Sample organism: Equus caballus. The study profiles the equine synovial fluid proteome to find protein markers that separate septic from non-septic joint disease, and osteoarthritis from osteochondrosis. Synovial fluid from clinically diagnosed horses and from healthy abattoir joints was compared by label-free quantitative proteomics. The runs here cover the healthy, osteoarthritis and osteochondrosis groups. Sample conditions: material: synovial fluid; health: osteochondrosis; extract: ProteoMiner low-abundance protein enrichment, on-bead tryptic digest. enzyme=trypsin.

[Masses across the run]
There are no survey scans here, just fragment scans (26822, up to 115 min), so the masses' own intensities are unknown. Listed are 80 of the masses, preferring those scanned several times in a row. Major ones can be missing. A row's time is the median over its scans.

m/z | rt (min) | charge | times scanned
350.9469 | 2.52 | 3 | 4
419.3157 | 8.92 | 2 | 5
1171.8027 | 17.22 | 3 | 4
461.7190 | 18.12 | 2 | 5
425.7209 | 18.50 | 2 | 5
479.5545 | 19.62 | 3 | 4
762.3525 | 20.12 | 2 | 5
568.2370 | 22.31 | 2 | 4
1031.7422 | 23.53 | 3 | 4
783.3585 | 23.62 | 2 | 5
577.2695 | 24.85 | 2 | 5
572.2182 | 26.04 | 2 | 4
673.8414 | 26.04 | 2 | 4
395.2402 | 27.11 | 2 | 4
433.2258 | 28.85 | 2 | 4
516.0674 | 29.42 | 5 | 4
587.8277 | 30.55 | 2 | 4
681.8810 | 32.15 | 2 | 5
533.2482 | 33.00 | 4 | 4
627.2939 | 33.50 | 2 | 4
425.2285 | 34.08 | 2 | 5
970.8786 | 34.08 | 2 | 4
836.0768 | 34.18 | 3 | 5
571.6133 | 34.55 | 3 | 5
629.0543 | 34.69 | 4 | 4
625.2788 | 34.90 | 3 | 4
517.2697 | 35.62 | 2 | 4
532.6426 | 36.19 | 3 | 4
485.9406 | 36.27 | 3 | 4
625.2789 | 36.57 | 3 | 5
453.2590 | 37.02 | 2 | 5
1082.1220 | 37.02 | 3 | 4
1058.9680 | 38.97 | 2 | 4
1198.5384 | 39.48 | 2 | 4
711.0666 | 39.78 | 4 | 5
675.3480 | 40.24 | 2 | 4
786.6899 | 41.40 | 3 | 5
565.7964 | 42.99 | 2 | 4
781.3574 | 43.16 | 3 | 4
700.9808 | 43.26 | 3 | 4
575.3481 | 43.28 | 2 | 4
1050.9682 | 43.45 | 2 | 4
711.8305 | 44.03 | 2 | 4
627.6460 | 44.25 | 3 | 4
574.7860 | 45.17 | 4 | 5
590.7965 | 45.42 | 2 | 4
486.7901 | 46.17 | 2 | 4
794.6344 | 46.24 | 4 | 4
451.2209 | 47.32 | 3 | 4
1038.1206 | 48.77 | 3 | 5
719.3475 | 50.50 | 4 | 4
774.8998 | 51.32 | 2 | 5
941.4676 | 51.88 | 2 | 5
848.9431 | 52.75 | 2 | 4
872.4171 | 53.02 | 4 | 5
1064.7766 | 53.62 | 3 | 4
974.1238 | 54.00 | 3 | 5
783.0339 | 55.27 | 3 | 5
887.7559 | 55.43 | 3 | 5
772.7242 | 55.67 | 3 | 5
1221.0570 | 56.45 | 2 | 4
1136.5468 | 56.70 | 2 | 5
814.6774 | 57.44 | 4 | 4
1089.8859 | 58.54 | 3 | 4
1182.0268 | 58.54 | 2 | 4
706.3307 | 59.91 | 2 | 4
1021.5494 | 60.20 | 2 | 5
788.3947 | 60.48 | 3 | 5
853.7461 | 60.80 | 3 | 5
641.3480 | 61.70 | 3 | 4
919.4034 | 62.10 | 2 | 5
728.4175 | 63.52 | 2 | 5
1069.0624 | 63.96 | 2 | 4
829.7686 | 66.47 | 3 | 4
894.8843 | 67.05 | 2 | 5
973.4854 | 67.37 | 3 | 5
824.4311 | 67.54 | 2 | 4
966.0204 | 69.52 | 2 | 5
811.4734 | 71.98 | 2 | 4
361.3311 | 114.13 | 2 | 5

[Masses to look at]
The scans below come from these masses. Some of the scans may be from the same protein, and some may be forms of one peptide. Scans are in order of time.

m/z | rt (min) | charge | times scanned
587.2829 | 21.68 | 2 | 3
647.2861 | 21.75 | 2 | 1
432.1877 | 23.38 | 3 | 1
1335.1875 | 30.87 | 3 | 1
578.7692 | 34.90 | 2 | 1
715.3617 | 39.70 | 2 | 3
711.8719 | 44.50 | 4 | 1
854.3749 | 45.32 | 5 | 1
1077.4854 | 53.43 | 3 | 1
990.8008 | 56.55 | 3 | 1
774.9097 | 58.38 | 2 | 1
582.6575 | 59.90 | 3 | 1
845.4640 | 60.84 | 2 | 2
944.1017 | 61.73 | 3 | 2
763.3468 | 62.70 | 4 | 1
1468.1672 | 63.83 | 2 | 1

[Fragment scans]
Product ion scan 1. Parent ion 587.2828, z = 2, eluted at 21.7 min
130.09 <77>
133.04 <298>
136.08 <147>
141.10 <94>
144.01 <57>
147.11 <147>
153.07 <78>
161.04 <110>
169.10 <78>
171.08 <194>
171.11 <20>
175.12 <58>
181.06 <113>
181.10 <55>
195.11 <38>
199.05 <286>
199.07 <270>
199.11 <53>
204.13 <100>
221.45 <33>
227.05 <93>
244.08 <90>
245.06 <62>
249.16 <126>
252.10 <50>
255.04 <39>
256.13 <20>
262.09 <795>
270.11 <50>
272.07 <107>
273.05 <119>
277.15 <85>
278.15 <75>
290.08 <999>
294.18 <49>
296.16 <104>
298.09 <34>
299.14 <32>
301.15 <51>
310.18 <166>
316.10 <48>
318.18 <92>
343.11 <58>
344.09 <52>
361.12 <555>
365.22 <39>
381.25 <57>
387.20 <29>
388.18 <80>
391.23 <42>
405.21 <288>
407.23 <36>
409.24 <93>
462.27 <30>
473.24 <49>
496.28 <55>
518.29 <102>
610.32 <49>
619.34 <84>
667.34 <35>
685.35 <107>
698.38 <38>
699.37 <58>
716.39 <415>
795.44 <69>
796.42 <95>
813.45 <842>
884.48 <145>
Fragment matches: {"147.11": "y1 +K", "204.13": "y2 +G", "318.18": "y3 +N", "405.21": "y4 +S", "518.29": "y5 +I", "619.34": "y6 +T", "310.18": "y6^2+", "716.39": "y7 +P", "813.45": "y8 +P", "407.23": "y8^2+", "884.48": "y9 +A", "290.08": "b2 +C[Carbamidomethyl]E", "361.12": "b3 +A", "130.09": "y1-NH3", "301.15": "y3-NH3", "387.20": "y4-H2O", "388.18": "y4-NH3", "698.38": "y7-H2O", "699.37": "y7-NH3", "795.44": "y8-H2O", "796.42": "y8-NH3", "272.07": "b2-H2O", "343.11": "b3-H2O", "133.04": "a1", "262.09": "a2", "141.10": "internal AP-CO", "169.10": "internal AP", "171.11": "internal PT-CO", "181.10": "internal PT-H2O", "195.11": "internal PP", "199.11": "internal PT", "278.15": "internal PPT-H2O", "296.16": "internal PPT", "409.24": "internal PPTI", "496.28": "internal PPTIS", "610.32": "internal PPTISN"}
Candidate peptides:
  C[Carbamidomethyl]EAPPTISNGK (0.99)

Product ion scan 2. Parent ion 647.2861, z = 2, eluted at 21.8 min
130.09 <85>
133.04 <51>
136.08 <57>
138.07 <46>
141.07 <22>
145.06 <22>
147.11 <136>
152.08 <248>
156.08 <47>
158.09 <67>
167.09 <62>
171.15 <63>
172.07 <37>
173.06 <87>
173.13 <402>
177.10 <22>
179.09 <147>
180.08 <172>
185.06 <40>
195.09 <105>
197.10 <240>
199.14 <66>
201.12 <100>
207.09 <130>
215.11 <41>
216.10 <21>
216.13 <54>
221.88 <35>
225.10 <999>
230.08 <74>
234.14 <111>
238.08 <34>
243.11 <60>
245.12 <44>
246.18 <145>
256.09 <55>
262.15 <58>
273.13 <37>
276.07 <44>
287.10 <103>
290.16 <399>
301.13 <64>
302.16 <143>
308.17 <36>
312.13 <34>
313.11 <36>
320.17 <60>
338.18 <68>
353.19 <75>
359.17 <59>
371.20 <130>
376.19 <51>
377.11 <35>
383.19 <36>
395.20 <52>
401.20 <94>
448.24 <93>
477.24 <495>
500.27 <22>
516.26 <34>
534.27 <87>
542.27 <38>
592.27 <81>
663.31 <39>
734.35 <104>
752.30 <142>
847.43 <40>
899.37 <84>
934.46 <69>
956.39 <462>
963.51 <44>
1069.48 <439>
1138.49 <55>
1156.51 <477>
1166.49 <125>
Fragment matches: {"262.15": "y2 +SR", "376.19": "y3 +N", "477.24": "y4 +T", "592.27": "y5 +D", "752.30": "y6 +C[Carbamidomethyl]", "899.37": "y7 +F", "956.39": "y8 +G", "1069.48": "y9 +L", "1156.51": "y10 +S", "225.10": "b2 +HS", "338.18": "b3 +L", "395.20": "b4 +G", "542.27": "b5 +F", "158.09": "y1-NH3", "245.12": "y2-NH3", "359.17": "y3-NH3", "1138.49": "y10-H2O", "207.09": "b2-H2O", "320.17": "b3-H2O", "197.10": "a2", "173.13": "internal SL-CO", "201.12": "internal SL", "216.10": "internal TN", "276.07": "internal C[Carbamidomethyl]D", "377.11": "internal C[Carbamidomethyl]DT", "133.04": "C(cam) immonium"}
Candidate peptides:
  HSLGFC[Carbamidomethyl]DTNSR (0.99)
Probable second peptide in the scan: DGGGASLAEYHSK/2 at m/z 646.30, with y1 147.11, b2 173.06, b3 230.08, y2 234.14, b4 287.10, y3 371.20, y4 534.27, y5 663.31, y6 734.35, y7 847.43, y8 934.46

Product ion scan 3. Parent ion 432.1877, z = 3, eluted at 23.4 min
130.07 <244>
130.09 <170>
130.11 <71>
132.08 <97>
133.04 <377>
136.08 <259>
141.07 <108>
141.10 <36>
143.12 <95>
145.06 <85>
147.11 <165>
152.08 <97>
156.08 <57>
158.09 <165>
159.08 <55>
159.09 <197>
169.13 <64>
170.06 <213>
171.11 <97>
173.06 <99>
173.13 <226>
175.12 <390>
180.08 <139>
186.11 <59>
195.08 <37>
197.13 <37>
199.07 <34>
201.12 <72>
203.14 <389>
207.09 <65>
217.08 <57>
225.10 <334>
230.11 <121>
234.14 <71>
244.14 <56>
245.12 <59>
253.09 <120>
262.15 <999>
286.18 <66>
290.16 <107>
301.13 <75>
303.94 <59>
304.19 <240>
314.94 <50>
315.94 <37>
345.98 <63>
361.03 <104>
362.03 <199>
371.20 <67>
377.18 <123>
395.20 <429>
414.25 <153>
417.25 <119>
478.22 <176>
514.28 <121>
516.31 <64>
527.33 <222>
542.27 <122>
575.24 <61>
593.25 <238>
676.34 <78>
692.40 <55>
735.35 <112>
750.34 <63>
Against scan 2, this peptide measures about 0.98 Da heavier. Recurring here: that scan's b2, b4, b5 and y2. Moved by the same mass: scan 2's y3 to 377.18, y4 to 478.22, y5 to 593.25.
Fragment matches: {"175.12": "y1 +R", "262.15": "y2 +S", "377.18": "y3 +N[Deamidated]", "478.22": "y4 +T", "593.25": "y5 +D", "225.10": "b2 +HS", "395.20": "b4 +LG", "542.27": "b5 +F", "158.09": "y1-NH3", "244.14": "y2-H2O", "245.12": "y2-NH3", "575.24": "y5-H2O", "207.09": "b2-H2O", "514.28": "a5", "133.04": "C(cam) immonium"}
Candidate peptides:
  HSLGFC[Carbamidomethyl]DTN[Deamidated]SR (0.99)

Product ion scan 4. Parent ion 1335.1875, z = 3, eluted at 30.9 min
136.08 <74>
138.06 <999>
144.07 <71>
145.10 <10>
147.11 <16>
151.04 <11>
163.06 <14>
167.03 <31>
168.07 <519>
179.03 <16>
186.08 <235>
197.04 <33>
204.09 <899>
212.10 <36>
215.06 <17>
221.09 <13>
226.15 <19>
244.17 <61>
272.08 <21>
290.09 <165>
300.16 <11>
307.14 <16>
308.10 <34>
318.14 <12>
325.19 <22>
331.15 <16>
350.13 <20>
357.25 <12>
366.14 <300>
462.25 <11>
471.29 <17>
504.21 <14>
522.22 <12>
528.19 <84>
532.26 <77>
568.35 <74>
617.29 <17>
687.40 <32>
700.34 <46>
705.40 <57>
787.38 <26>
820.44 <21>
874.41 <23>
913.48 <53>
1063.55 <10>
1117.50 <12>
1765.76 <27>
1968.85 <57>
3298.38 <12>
Fragment matches: {"147.11": "y1 +K", "307.14": "y2 +C[Carbamidomethyl]", "532.26": "y4 +PQ", "700.34": "y6 +PA", "787.38": "y7 +S", "874.41": "y8 +S", "1117.50": "y10 +GW", "138.06": "HexNAc fragment oxonium", "144.07": "HexNAc fragment oxonium", "168.07": "HexNAc-2H2O oxonium", "186.08": "HexNAc-H2O oxonium", "204.09": "HexNAc oxonium", "290.09": "NeuGc-H2O oxonium", "308.10": "NeuGc oxonium", "366.14": "HexHexNAc oxonium", "528.19": "Hex2HexNAc oxonium", "1765.76": "Y0", "1968.85": "Y1"}
Candidate peptides:
  LSC[Carbamidomethyl]N[Glycan:HexNAc4Hex5NeuGc2]SSGWSSPAPQC[Carbamidomethyl]K as its M+1 isotope (0.90)

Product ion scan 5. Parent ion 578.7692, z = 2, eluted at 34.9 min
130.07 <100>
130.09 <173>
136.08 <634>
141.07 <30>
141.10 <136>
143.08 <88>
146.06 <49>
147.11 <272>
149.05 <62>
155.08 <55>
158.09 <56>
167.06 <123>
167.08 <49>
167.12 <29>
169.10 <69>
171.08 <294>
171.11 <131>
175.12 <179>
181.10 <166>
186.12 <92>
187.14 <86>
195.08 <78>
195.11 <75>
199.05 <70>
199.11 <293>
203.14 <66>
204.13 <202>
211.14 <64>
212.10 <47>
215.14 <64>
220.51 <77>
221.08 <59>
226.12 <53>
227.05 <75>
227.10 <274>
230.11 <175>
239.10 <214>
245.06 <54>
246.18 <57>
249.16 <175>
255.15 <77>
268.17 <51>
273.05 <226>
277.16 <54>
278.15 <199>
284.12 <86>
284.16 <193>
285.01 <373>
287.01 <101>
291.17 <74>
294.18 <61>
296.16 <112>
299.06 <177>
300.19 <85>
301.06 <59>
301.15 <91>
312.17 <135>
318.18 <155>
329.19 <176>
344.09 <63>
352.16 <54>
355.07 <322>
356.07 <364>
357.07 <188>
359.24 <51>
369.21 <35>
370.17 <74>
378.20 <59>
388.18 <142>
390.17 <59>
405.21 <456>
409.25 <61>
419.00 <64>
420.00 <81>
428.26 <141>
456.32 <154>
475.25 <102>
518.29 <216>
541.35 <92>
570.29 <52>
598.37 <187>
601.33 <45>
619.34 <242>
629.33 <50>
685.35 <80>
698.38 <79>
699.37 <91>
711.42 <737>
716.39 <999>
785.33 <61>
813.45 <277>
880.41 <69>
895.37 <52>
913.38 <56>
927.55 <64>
Fragment matches: none
Candidate peptides: unknown

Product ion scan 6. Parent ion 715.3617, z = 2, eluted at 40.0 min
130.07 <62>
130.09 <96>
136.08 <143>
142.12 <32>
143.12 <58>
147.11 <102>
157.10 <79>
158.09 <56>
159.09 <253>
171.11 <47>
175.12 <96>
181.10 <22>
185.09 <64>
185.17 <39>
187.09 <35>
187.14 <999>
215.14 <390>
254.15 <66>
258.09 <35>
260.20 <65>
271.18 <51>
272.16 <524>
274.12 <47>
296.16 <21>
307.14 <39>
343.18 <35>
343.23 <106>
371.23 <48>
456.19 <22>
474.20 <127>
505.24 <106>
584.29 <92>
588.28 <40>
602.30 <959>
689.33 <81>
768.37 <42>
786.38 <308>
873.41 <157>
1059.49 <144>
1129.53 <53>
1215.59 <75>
Fragment matches: {"147.11": "y1 +K", "307.14": "y2 +C[Carbamidomethyl]", "505.24": "y4 +PT", "602.30": "y5 +P", "689.33": "y6 +S", "786.38": "y7 +P", "873.41": "y8 +S", "1059.49": "y9 +W", "1215.59": "y11 +GV", "215.14": "b2 +TI", "272.16": "b3 +G", "371.23": "b4 +V", "130.09": "y1-NH3", "584.29": "y5-H2O", "768.37": "y7-H2O", "254.15": "b3-H2O", "187.14": "a2", "343.23": "a4", "143.12": "internal IG-CO", "157.10": "internal GV", "171.11": "internal IG", "185.09": "internal SP", "274.12": "internal WS", "296.16": "internal PPT", "343.18": "internal GVW", "456.19": "internal PPTC[Carbamidomethyl]", "159.09": "W immonium"}
Candidate peptides:
  TIGVWSPSPPTC[Carbamidomethyl]K (0.99)

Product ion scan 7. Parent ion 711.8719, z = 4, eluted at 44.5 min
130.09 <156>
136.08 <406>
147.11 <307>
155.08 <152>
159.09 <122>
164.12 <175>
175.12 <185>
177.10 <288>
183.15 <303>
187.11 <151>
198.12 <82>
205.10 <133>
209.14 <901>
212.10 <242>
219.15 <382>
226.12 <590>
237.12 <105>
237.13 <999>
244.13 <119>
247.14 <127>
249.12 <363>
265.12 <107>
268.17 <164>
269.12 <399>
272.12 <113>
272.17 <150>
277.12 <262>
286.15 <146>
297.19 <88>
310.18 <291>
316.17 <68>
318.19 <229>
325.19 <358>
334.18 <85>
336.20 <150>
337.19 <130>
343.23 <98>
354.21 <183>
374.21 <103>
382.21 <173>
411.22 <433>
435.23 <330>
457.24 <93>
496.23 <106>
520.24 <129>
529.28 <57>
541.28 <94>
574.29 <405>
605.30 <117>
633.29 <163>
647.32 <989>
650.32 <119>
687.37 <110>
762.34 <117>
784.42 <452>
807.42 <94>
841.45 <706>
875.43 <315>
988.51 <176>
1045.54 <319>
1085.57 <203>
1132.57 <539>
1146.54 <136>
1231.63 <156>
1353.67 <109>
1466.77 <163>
Fragment matches: {"147.11": "y1 +K", "310.18": "y2 +Y", "411.22": "y3 +T", "574.29": "y4 +Y", "687.37": "y5 +L", "784.42": "y6 +P", "841.45": "y7 +G", "988.51": "y8 +F", "1045.54": "y9 +G", "1132.57": "y10 +S", "1231.63": "y11 +V", "237.13": "b2 +HV", "336.20": "b3 +V", "496.23": "b4 +C[Carbamidomethyl]", "633.29": "b5 +H", "1085.57": "b9", "1466.77": "b13", "807.42": "b14^2+ +F", "130.09": "y1-NH3", "318.19": "b3-H2O", "209.14": "a2", "605.30": "a5", "155.08": "internal GP", "177.10": "internal GF-CO", "187.11": "internal VS", "198.12": "internal PQ-CO", "205.10": "internal GF", "212.10": "internal PN", "219.15": "internal FV-CO", "226.12": "internal PQ", "237.12": "internal YT-CO", "244.13": "internal VSG", "247.14": "internal FV", "265.12": "internal YT", "268.17": "internal GPL", "269.12": "internal PNG", "316.17": "internal FVS-H2O", "325.19": "internal PQV", "334.18": "internal FVS", "354.21": "internal KPQ", "374.21": "internal PLY", "382.21": "internal PNGI", "529.28": "internal PNGIF", "136.08": "Y immonium"}
Candidate peptides:
  HVVC[Carbamidomethyl]HKPQVPNGIFVSGFGPLYTYK (0.99)
Probable second peptide in the scan: FEDGVLDPDYPR/2 at m/z 711.83, with y1 175.12, y2 272.17, b2 277.12, y3 435.23, y5 647.32, y6 762.34, y7 875.43, y10 1146.54

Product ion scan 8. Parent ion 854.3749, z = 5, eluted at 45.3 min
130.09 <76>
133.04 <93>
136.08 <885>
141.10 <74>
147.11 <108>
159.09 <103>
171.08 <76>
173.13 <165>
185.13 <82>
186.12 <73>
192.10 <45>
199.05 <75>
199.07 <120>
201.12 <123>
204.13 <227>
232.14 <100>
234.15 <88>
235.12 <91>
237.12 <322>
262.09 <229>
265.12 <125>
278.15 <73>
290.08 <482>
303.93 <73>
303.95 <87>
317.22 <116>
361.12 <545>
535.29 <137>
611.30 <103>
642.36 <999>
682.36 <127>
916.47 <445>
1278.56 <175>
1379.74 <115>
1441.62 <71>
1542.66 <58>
Fragment matches: {"147.11": "y1 +K", "204.13": "y2 +G", "317.22": "y3 +I", "535.29": "y5 +SM", "682.36": "y6 +F", "916.47": "y8 +PH", "1278.56": "y11 +SC[Carbamidomethyl]D", "1441.62": "y12 +Y", "290.08": "b2 +C[Carbamidomethyl]E", "361.12": "b3 +A", "130.09": "y1-NH3", "186.12": "y2-H2O", "133.04": "a1", "262.09": "a2", "173.13": "internal IS-CO", "201.12": "internal IS", "235.12": "internal PH", "237.12": "internal YT-CO", "265.12": "internal YT", "611.30": "internal PPTISN[Deamidated]", "136.08": "Y immonium"}
Candidate peptides:
  C[Carbamidomethyl]EAPPTISN[Deamidated]GKHSGGDEDIYTYGSSVTYSC[Carbamidomethyl]DPHFSMIGK as its M+2 isotope (0.85)

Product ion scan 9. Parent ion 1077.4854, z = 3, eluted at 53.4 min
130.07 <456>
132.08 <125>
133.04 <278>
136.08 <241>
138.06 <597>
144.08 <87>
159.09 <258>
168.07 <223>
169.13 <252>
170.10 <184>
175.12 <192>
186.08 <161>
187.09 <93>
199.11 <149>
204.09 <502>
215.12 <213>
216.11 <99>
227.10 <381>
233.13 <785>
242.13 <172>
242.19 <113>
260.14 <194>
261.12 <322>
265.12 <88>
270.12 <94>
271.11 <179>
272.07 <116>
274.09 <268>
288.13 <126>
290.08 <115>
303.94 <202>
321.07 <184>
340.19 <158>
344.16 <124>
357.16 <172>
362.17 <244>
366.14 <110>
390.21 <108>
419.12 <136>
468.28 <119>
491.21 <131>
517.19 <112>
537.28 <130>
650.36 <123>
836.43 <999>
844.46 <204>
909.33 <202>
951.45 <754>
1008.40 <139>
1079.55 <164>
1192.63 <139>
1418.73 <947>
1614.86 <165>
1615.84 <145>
Fragment matches: {"175.12": "y1 +R", "390.21": "y3 +SQ", "537.28": "y4 +F", "650.36": "y5 +I", "836.43": "y7 +GE", "951.45": "y8 +N[Deamidated]", "1079.55": "y9 +K", "1192.63": "y10 +L", "1418.73": "y12 +PE", "1614.86": "y14 +PV", "288.13": "b2 +WT", "270.12": "b2-H2O", "260.14": "a2", "340.19": "internal PEL", "344.16": "internal TPY-H2O", "357.16": "internal C[Carbamidomethyl]PV", "362.17": "internal TPY", "419.12": "internal EC[Carbamidomethyl]E", "468.28": "internal PELK", "491.21": "internal PYTE", "517.19": "internal VC[Carbamidomethyl]C[Carbamidomethyl]P", "133.04": "C(cam) immonium", "136.08": "Y immonium", "159.09": "W immonium"}
Candidate peptides:
  WTPYTEC[Carbamidomethyl]EEVC[Carbamidomethyl]C[Carbamidomethyl]PVPELKN[Deamidated]GEIFSQR as its M+1 isotope (0.90)

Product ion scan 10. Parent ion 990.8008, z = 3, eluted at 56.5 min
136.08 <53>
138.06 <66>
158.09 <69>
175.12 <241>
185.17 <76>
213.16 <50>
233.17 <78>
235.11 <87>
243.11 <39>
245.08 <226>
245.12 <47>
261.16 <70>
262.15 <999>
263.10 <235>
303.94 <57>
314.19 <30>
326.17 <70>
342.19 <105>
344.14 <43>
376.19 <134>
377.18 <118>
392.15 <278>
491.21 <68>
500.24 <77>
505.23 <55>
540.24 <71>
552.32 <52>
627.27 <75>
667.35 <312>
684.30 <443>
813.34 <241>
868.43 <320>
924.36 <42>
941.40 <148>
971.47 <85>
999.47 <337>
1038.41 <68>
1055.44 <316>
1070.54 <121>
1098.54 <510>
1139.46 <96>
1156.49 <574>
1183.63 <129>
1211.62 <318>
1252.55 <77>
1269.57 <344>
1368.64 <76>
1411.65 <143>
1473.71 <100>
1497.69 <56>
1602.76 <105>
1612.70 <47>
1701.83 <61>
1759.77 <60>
Fragment matches: {"175.12": "y1 +R", "262.15": "y2 +S", "377.18": "y3 +D", "540.24": "y4 +Y", "627.27": "y5 +S", "684.30": "y6 +G", "813.34": "y7 +E", "941.40": "y8 +Q", "1055.44": "y9 +N", "1156.49": "y10 +T", "1269.57": "y11 +I", "1368.64": "y12 +V", "1497.69": "y13 +E", "1612.70": "y14 +D", "1759.77": "y15 +F", "342.19": "b3 +RNA", "552.32": "b5 +PL", "667.35": "b6 +D", "868.43": "b8 +SN", "999.47": "b9 +M", "500.24": "b9^2+", "1098.54": "b10 +V", "1211.62": "b11 +I", "1473.71": "b13 +FD", "1602.76": "b14 +E", "1701.83": "b15 +V", "158.09": "y1-NH3", "245.12": "y2-NH3", "924.36": "y8-NH3", "1038.41": "y9-NH3", "1139.46": "y10-NH3", "1252.55": "y11-NH3", "314.19": "a3", "971.47": "a9", "1070.54": "a10", "1183.63": "a11", "185.17": "internal VI-CO", "213.16": "internal VI", "233.17": "internal IF-CO", "235.11": "internal FD-CO", "243.11": "internal NQ", "245.08": "internal DE", "261.16": "internal IF", "263.10": "internal FD", "326.17": "internal PLD", "344.14": "internal DEV", "376.19": "internal IFD", "392.15": "internal FDE", "491.21": "internal FDEV", "505.23": "internal IFDE", "136.08": "Y immonium"}
Candidate peptides:
  RNAPLDSNMVIFDEVITNQEGSYDSR (0.99)

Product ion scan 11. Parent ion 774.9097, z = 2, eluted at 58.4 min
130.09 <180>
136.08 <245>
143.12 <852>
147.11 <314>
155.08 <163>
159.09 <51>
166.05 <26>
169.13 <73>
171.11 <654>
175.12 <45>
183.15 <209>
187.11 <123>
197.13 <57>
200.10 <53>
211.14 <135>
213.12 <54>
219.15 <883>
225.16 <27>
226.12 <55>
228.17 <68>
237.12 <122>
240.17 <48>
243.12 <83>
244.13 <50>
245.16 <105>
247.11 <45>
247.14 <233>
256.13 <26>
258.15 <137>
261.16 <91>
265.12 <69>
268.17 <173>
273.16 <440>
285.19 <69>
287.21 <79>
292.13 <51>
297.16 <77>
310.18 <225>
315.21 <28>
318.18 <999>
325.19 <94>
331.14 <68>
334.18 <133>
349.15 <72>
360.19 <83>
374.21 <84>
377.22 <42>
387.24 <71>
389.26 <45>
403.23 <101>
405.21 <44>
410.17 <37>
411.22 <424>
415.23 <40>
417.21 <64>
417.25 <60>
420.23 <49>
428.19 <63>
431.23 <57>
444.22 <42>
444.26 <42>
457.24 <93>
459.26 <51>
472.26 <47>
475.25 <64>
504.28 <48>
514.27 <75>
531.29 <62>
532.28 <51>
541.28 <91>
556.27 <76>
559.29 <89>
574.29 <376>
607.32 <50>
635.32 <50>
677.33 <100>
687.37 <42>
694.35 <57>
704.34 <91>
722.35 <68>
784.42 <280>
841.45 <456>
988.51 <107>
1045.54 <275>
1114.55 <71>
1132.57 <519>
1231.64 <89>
Relative to scan 7, the neutral mass is about 1295.65 Da lighter. Recurring here: scan 7's y4, y5, y6, y7, y8, y9, y10 and y11. Shifted by that mass: that scan's b13 to 171.11 (b2 here).
Fragment matches: {"147.11": "y1 +K", "310.18": "y2 +Y", "411.22": "y3 +T", "574.29": "y4 +Y", "687.37": "y5 +L", "784.42": "y6 +P", "841.45": "y7 +G", "988.51": "y8 +F", "1045.54": "y9 +G", "1132.57": "y10 +S", "1231.64": "y11 +V", "171.11": "b2 +GI", "318.18": "b3 +F", "417.25": "b4 +V", "504.28": "b5 +S", "130.09": "y1-NH3", "556.27": "y4-H2O", "514.27": "y9-H2O^2+", "1114.55": "y10-H2O", "143.12": "a2", "389.26": "a4", "155.08": "internal GP", "183.15": "internal PL-CO", "187.11": "internal VS", "211.14": "internal PL", "219.15": "internal FV-CO", "226.12": "internal VSG-H2O", "237.12": "internal YT-CO", "244.13": "internal VSG", "247.11": "internal YT-H2O", "247.14": "internal FV", "261.16": "internal IF", "265.12": "internal YT", "268.17": "internal GPL", "292.13": "internal SGF", "334.18": "internal FVS", "349.15": "internal SGFG", "374.21": "internal PLY", "415.23": "internal FGPL", "431.23": "internal GPLY", "475.25": "internal PLYT", "136.08": "Y immonium"}
Candidate peptides:
  GIFVSGFGPLYTYK (0.99)

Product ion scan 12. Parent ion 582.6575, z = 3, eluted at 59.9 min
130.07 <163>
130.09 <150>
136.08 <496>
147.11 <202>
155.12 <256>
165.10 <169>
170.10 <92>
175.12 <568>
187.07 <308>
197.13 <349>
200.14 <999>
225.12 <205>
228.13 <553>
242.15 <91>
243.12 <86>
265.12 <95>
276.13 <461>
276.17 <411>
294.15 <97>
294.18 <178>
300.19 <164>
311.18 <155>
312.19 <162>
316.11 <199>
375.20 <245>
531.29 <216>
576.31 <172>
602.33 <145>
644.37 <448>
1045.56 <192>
Fragment matches: {"175.12": "y1 +R", "531.29": "y4 +QLD", "644.37": "y5 +L", "1045.56": "y10", "228.13": "b2 +[Carbamidomethyl]-GI", "375.20": "b3 +F", "602.33": "b5 +QV", "200.14": "a2", "242.15": "internal LQ", "276.13": "internal FQ"}
Candidate peptides:
  [Carbamidomethyl]-GIFQVVSGGTVLQLDR (0.35)

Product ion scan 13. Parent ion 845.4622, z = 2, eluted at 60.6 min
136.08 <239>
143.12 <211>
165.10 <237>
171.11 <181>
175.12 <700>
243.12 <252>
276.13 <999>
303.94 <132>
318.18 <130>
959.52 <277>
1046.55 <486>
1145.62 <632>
Fragment matches: {"175.12": "y1 +R", "959.52": "y9", "1046.55": "y10 +S", "1145.62": "y11 +V", "171.11": "b2 +GI", "318.18": "b3 +F", "143.12": "a2", "276.13": "internal FQ"}
Candidate peptides:
  GIFQVVSGGTVLQ[Deamidated]LDR (0.80)

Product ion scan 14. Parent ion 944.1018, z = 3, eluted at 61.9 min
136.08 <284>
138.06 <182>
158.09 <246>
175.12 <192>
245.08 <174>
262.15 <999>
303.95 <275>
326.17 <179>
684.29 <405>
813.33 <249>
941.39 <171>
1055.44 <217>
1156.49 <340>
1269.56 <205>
Compared with scan 10, the neutral mass is about 140.10 Da lighter. Shared peaks include scan 10's y1, y2, y6, y7, y8, y9, y10 and y11.
Fragment matches: {"175.12": "y1 +R", "262.15": "y2 +S", "684.29": "y6", "813.33": "y7 +E", "941.39": "y8 +Q", "1055.44": "y9 +N", "1156.49": "y10 +T", "1269.56": "y11 +I", "158.09": "a2", "245.08": "internal DE", "326.17": "internal PLD", "136.08": "Y immonium"}
Candidate peptides:
  NAPLDSNM[Oxidation]VIFDEVITNQEGSYDSR (0.90)

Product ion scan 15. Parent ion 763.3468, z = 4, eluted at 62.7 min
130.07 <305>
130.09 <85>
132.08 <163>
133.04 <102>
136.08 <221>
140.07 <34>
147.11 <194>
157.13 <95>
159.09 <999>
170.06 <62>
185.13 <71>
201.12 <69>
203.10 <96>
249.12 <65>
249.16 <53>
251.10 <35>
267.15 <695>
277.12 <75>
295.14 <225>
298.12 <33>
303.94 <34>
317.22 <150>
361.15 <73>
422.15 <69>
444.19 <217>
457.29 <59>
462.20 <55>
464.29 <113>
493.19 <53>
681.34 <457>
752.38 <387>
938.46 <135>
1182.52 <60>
Fragment matches: {"147.11": "y1 +K", "317.22": "y3 +GI", "464.29": "y4 +F", "681.34": "y6 +GC[Carbamidomethyl]", "752.38": "y7 +A", "938.46": "y8 +W", "1182.52": "y10 +DE", "295.14": "b2 +FF", "130.09": "y1-NH3", "267.15": "a2", "157.13": "internal IA-CO", "185.13": "internal IA", "249.12": "internal FE-CO", "277.12": "internal FE", "422.15": "internal GC[Carbamidomethyl]FG", "133.04": "C(cam) immonium", "136.08": "Y immonium", "159.09": "W immonium"}
Candidate peptides:
  FFETC[Carbamidomethyl]DLDHDKYIALDEWAGC[Carbamidomethyl]FGIK (0.90)

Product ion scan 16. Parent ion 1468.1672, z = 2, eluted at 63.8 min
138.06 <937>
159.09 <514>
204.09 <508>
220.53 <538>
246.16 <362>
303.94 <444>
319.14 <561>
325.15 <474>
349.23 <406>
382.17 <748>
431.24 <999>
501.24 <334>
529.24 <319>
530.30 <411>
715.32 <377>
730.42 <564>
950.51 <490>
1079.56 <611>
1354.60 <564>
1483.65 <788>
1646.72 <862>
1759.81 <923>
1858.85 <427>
Fragment matches: {"246.16": "y2 +AR", "431.24": "y4 +GQ", "530.30": "y5 +V", "730.42": "y7 +SL", "950.51": "y9 +GY", "1079.56": "y10 +E", "1354.60": "y12 +C[Carbamidomethyl]D", "1483.65": "y13 +E", "1646.72": "y14 +Y", "1759.81": "y15 +L", "1858.85": "y16 +V", "325.15": "b3-H2O", "382.17": "b4-H2O", "529.24": "b5-H2O", "715.32": "b6-H2O", "319.14": "internal NGF", "159.09": "W immonium"}
Candidate peptides:
  EVNGFWTNEVLYEC[Carbamidomethyl]DEGYSLVGQAR (0.90)

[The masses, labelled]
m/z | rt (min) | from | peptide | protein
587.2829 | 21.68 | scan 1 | C[Carbamidomethyl]EAPPTISNGK | C4BPA
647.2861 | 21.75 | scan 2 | HSLGFC[Carbamidomethyl]DTNSR | C1QA
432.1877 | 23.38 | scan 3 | HSLGFC[Carbamidomethyl]DTN[Deamidated]SR | C1QA
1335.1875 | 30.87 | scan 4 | LSC[Carbamidomethyl]N[Glycan:HexNAc4Hex5NeuGc2]SSGWSSPAPQC[Carbamidomethyl]K as its M+1 isotope | C4BPA
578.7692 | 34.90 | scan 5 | unknown | -
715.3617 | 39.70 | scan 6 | TIGVWSPSPPTC[Carbamidomethyl]K | C4BPA
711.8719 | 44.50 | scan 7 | HVVC[Carbamidomethyl]HKPQVPNGIFVSGFGPLYTYK | C4BPA
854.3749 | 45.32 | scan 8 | C[Carbamidomethyl]EAPPTISN[Deamidated]GKHSGGDEDIYTYGSSVTYSC[Carbamidomethyl]DPHFSMIGK as its M+2 isotope | C4BPA
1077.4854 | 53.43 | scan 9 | WTPYTEC[Carbamidomethyl]EEVC[Carbamidomethyl]C[Carbamidomethyl]PVPELKN[Deamidated]GEIFSQR as its M+1 isotope | C4BPA
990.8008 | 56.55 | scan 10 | RNAPLDSNMVIFDEVITNQEGSYDSR | C1QA
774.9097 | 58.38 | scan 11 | GIFVSGFGPLYTYK | C4BPA
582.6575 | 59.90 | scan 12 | [Carbamidomethyl]-GIFQVVSGGTVLQLDR (only a guess) | C1QA, if the peptide is right
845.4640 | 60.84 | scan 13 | GIFQVVSGGTVLQ[Deamidated]LDR (uncertain) | C1QA, if the peptide is right
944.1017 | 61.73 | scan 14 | NAPLDSNM[Oxidation]VIFDEVITNQEGSYDSR | C1QA
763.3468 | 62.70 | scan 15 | FFETC[Carbamidomethyl]DLDHDKYIALDEWAGC[Carbamidomethyl]FGIK | SPARC
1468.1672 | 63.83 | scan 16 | EVNGFWTNEVLYEC[Carbamidomethyl]DEGYSLVGQAR | C4BPA

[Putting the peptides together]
- Scans 1, 4, 6, 7, 8, 9, 11 and 16: 8 peptides of Complement component 4 binding protein alpha (C4BPA, A0A3Q2HVB6). These scans cover residues 292-330, 341-378, 474-499 and 558-598 of its 714 residues.
- Scans 2, 3, 10 and 14: 3 peptides of Complement C1q subcomponent subunit A (C1QA, A0A9L0RPF6). These scans cover residues 197-222 and 260-270 of its 318 residues. Scans 12 and 13 may belong here too.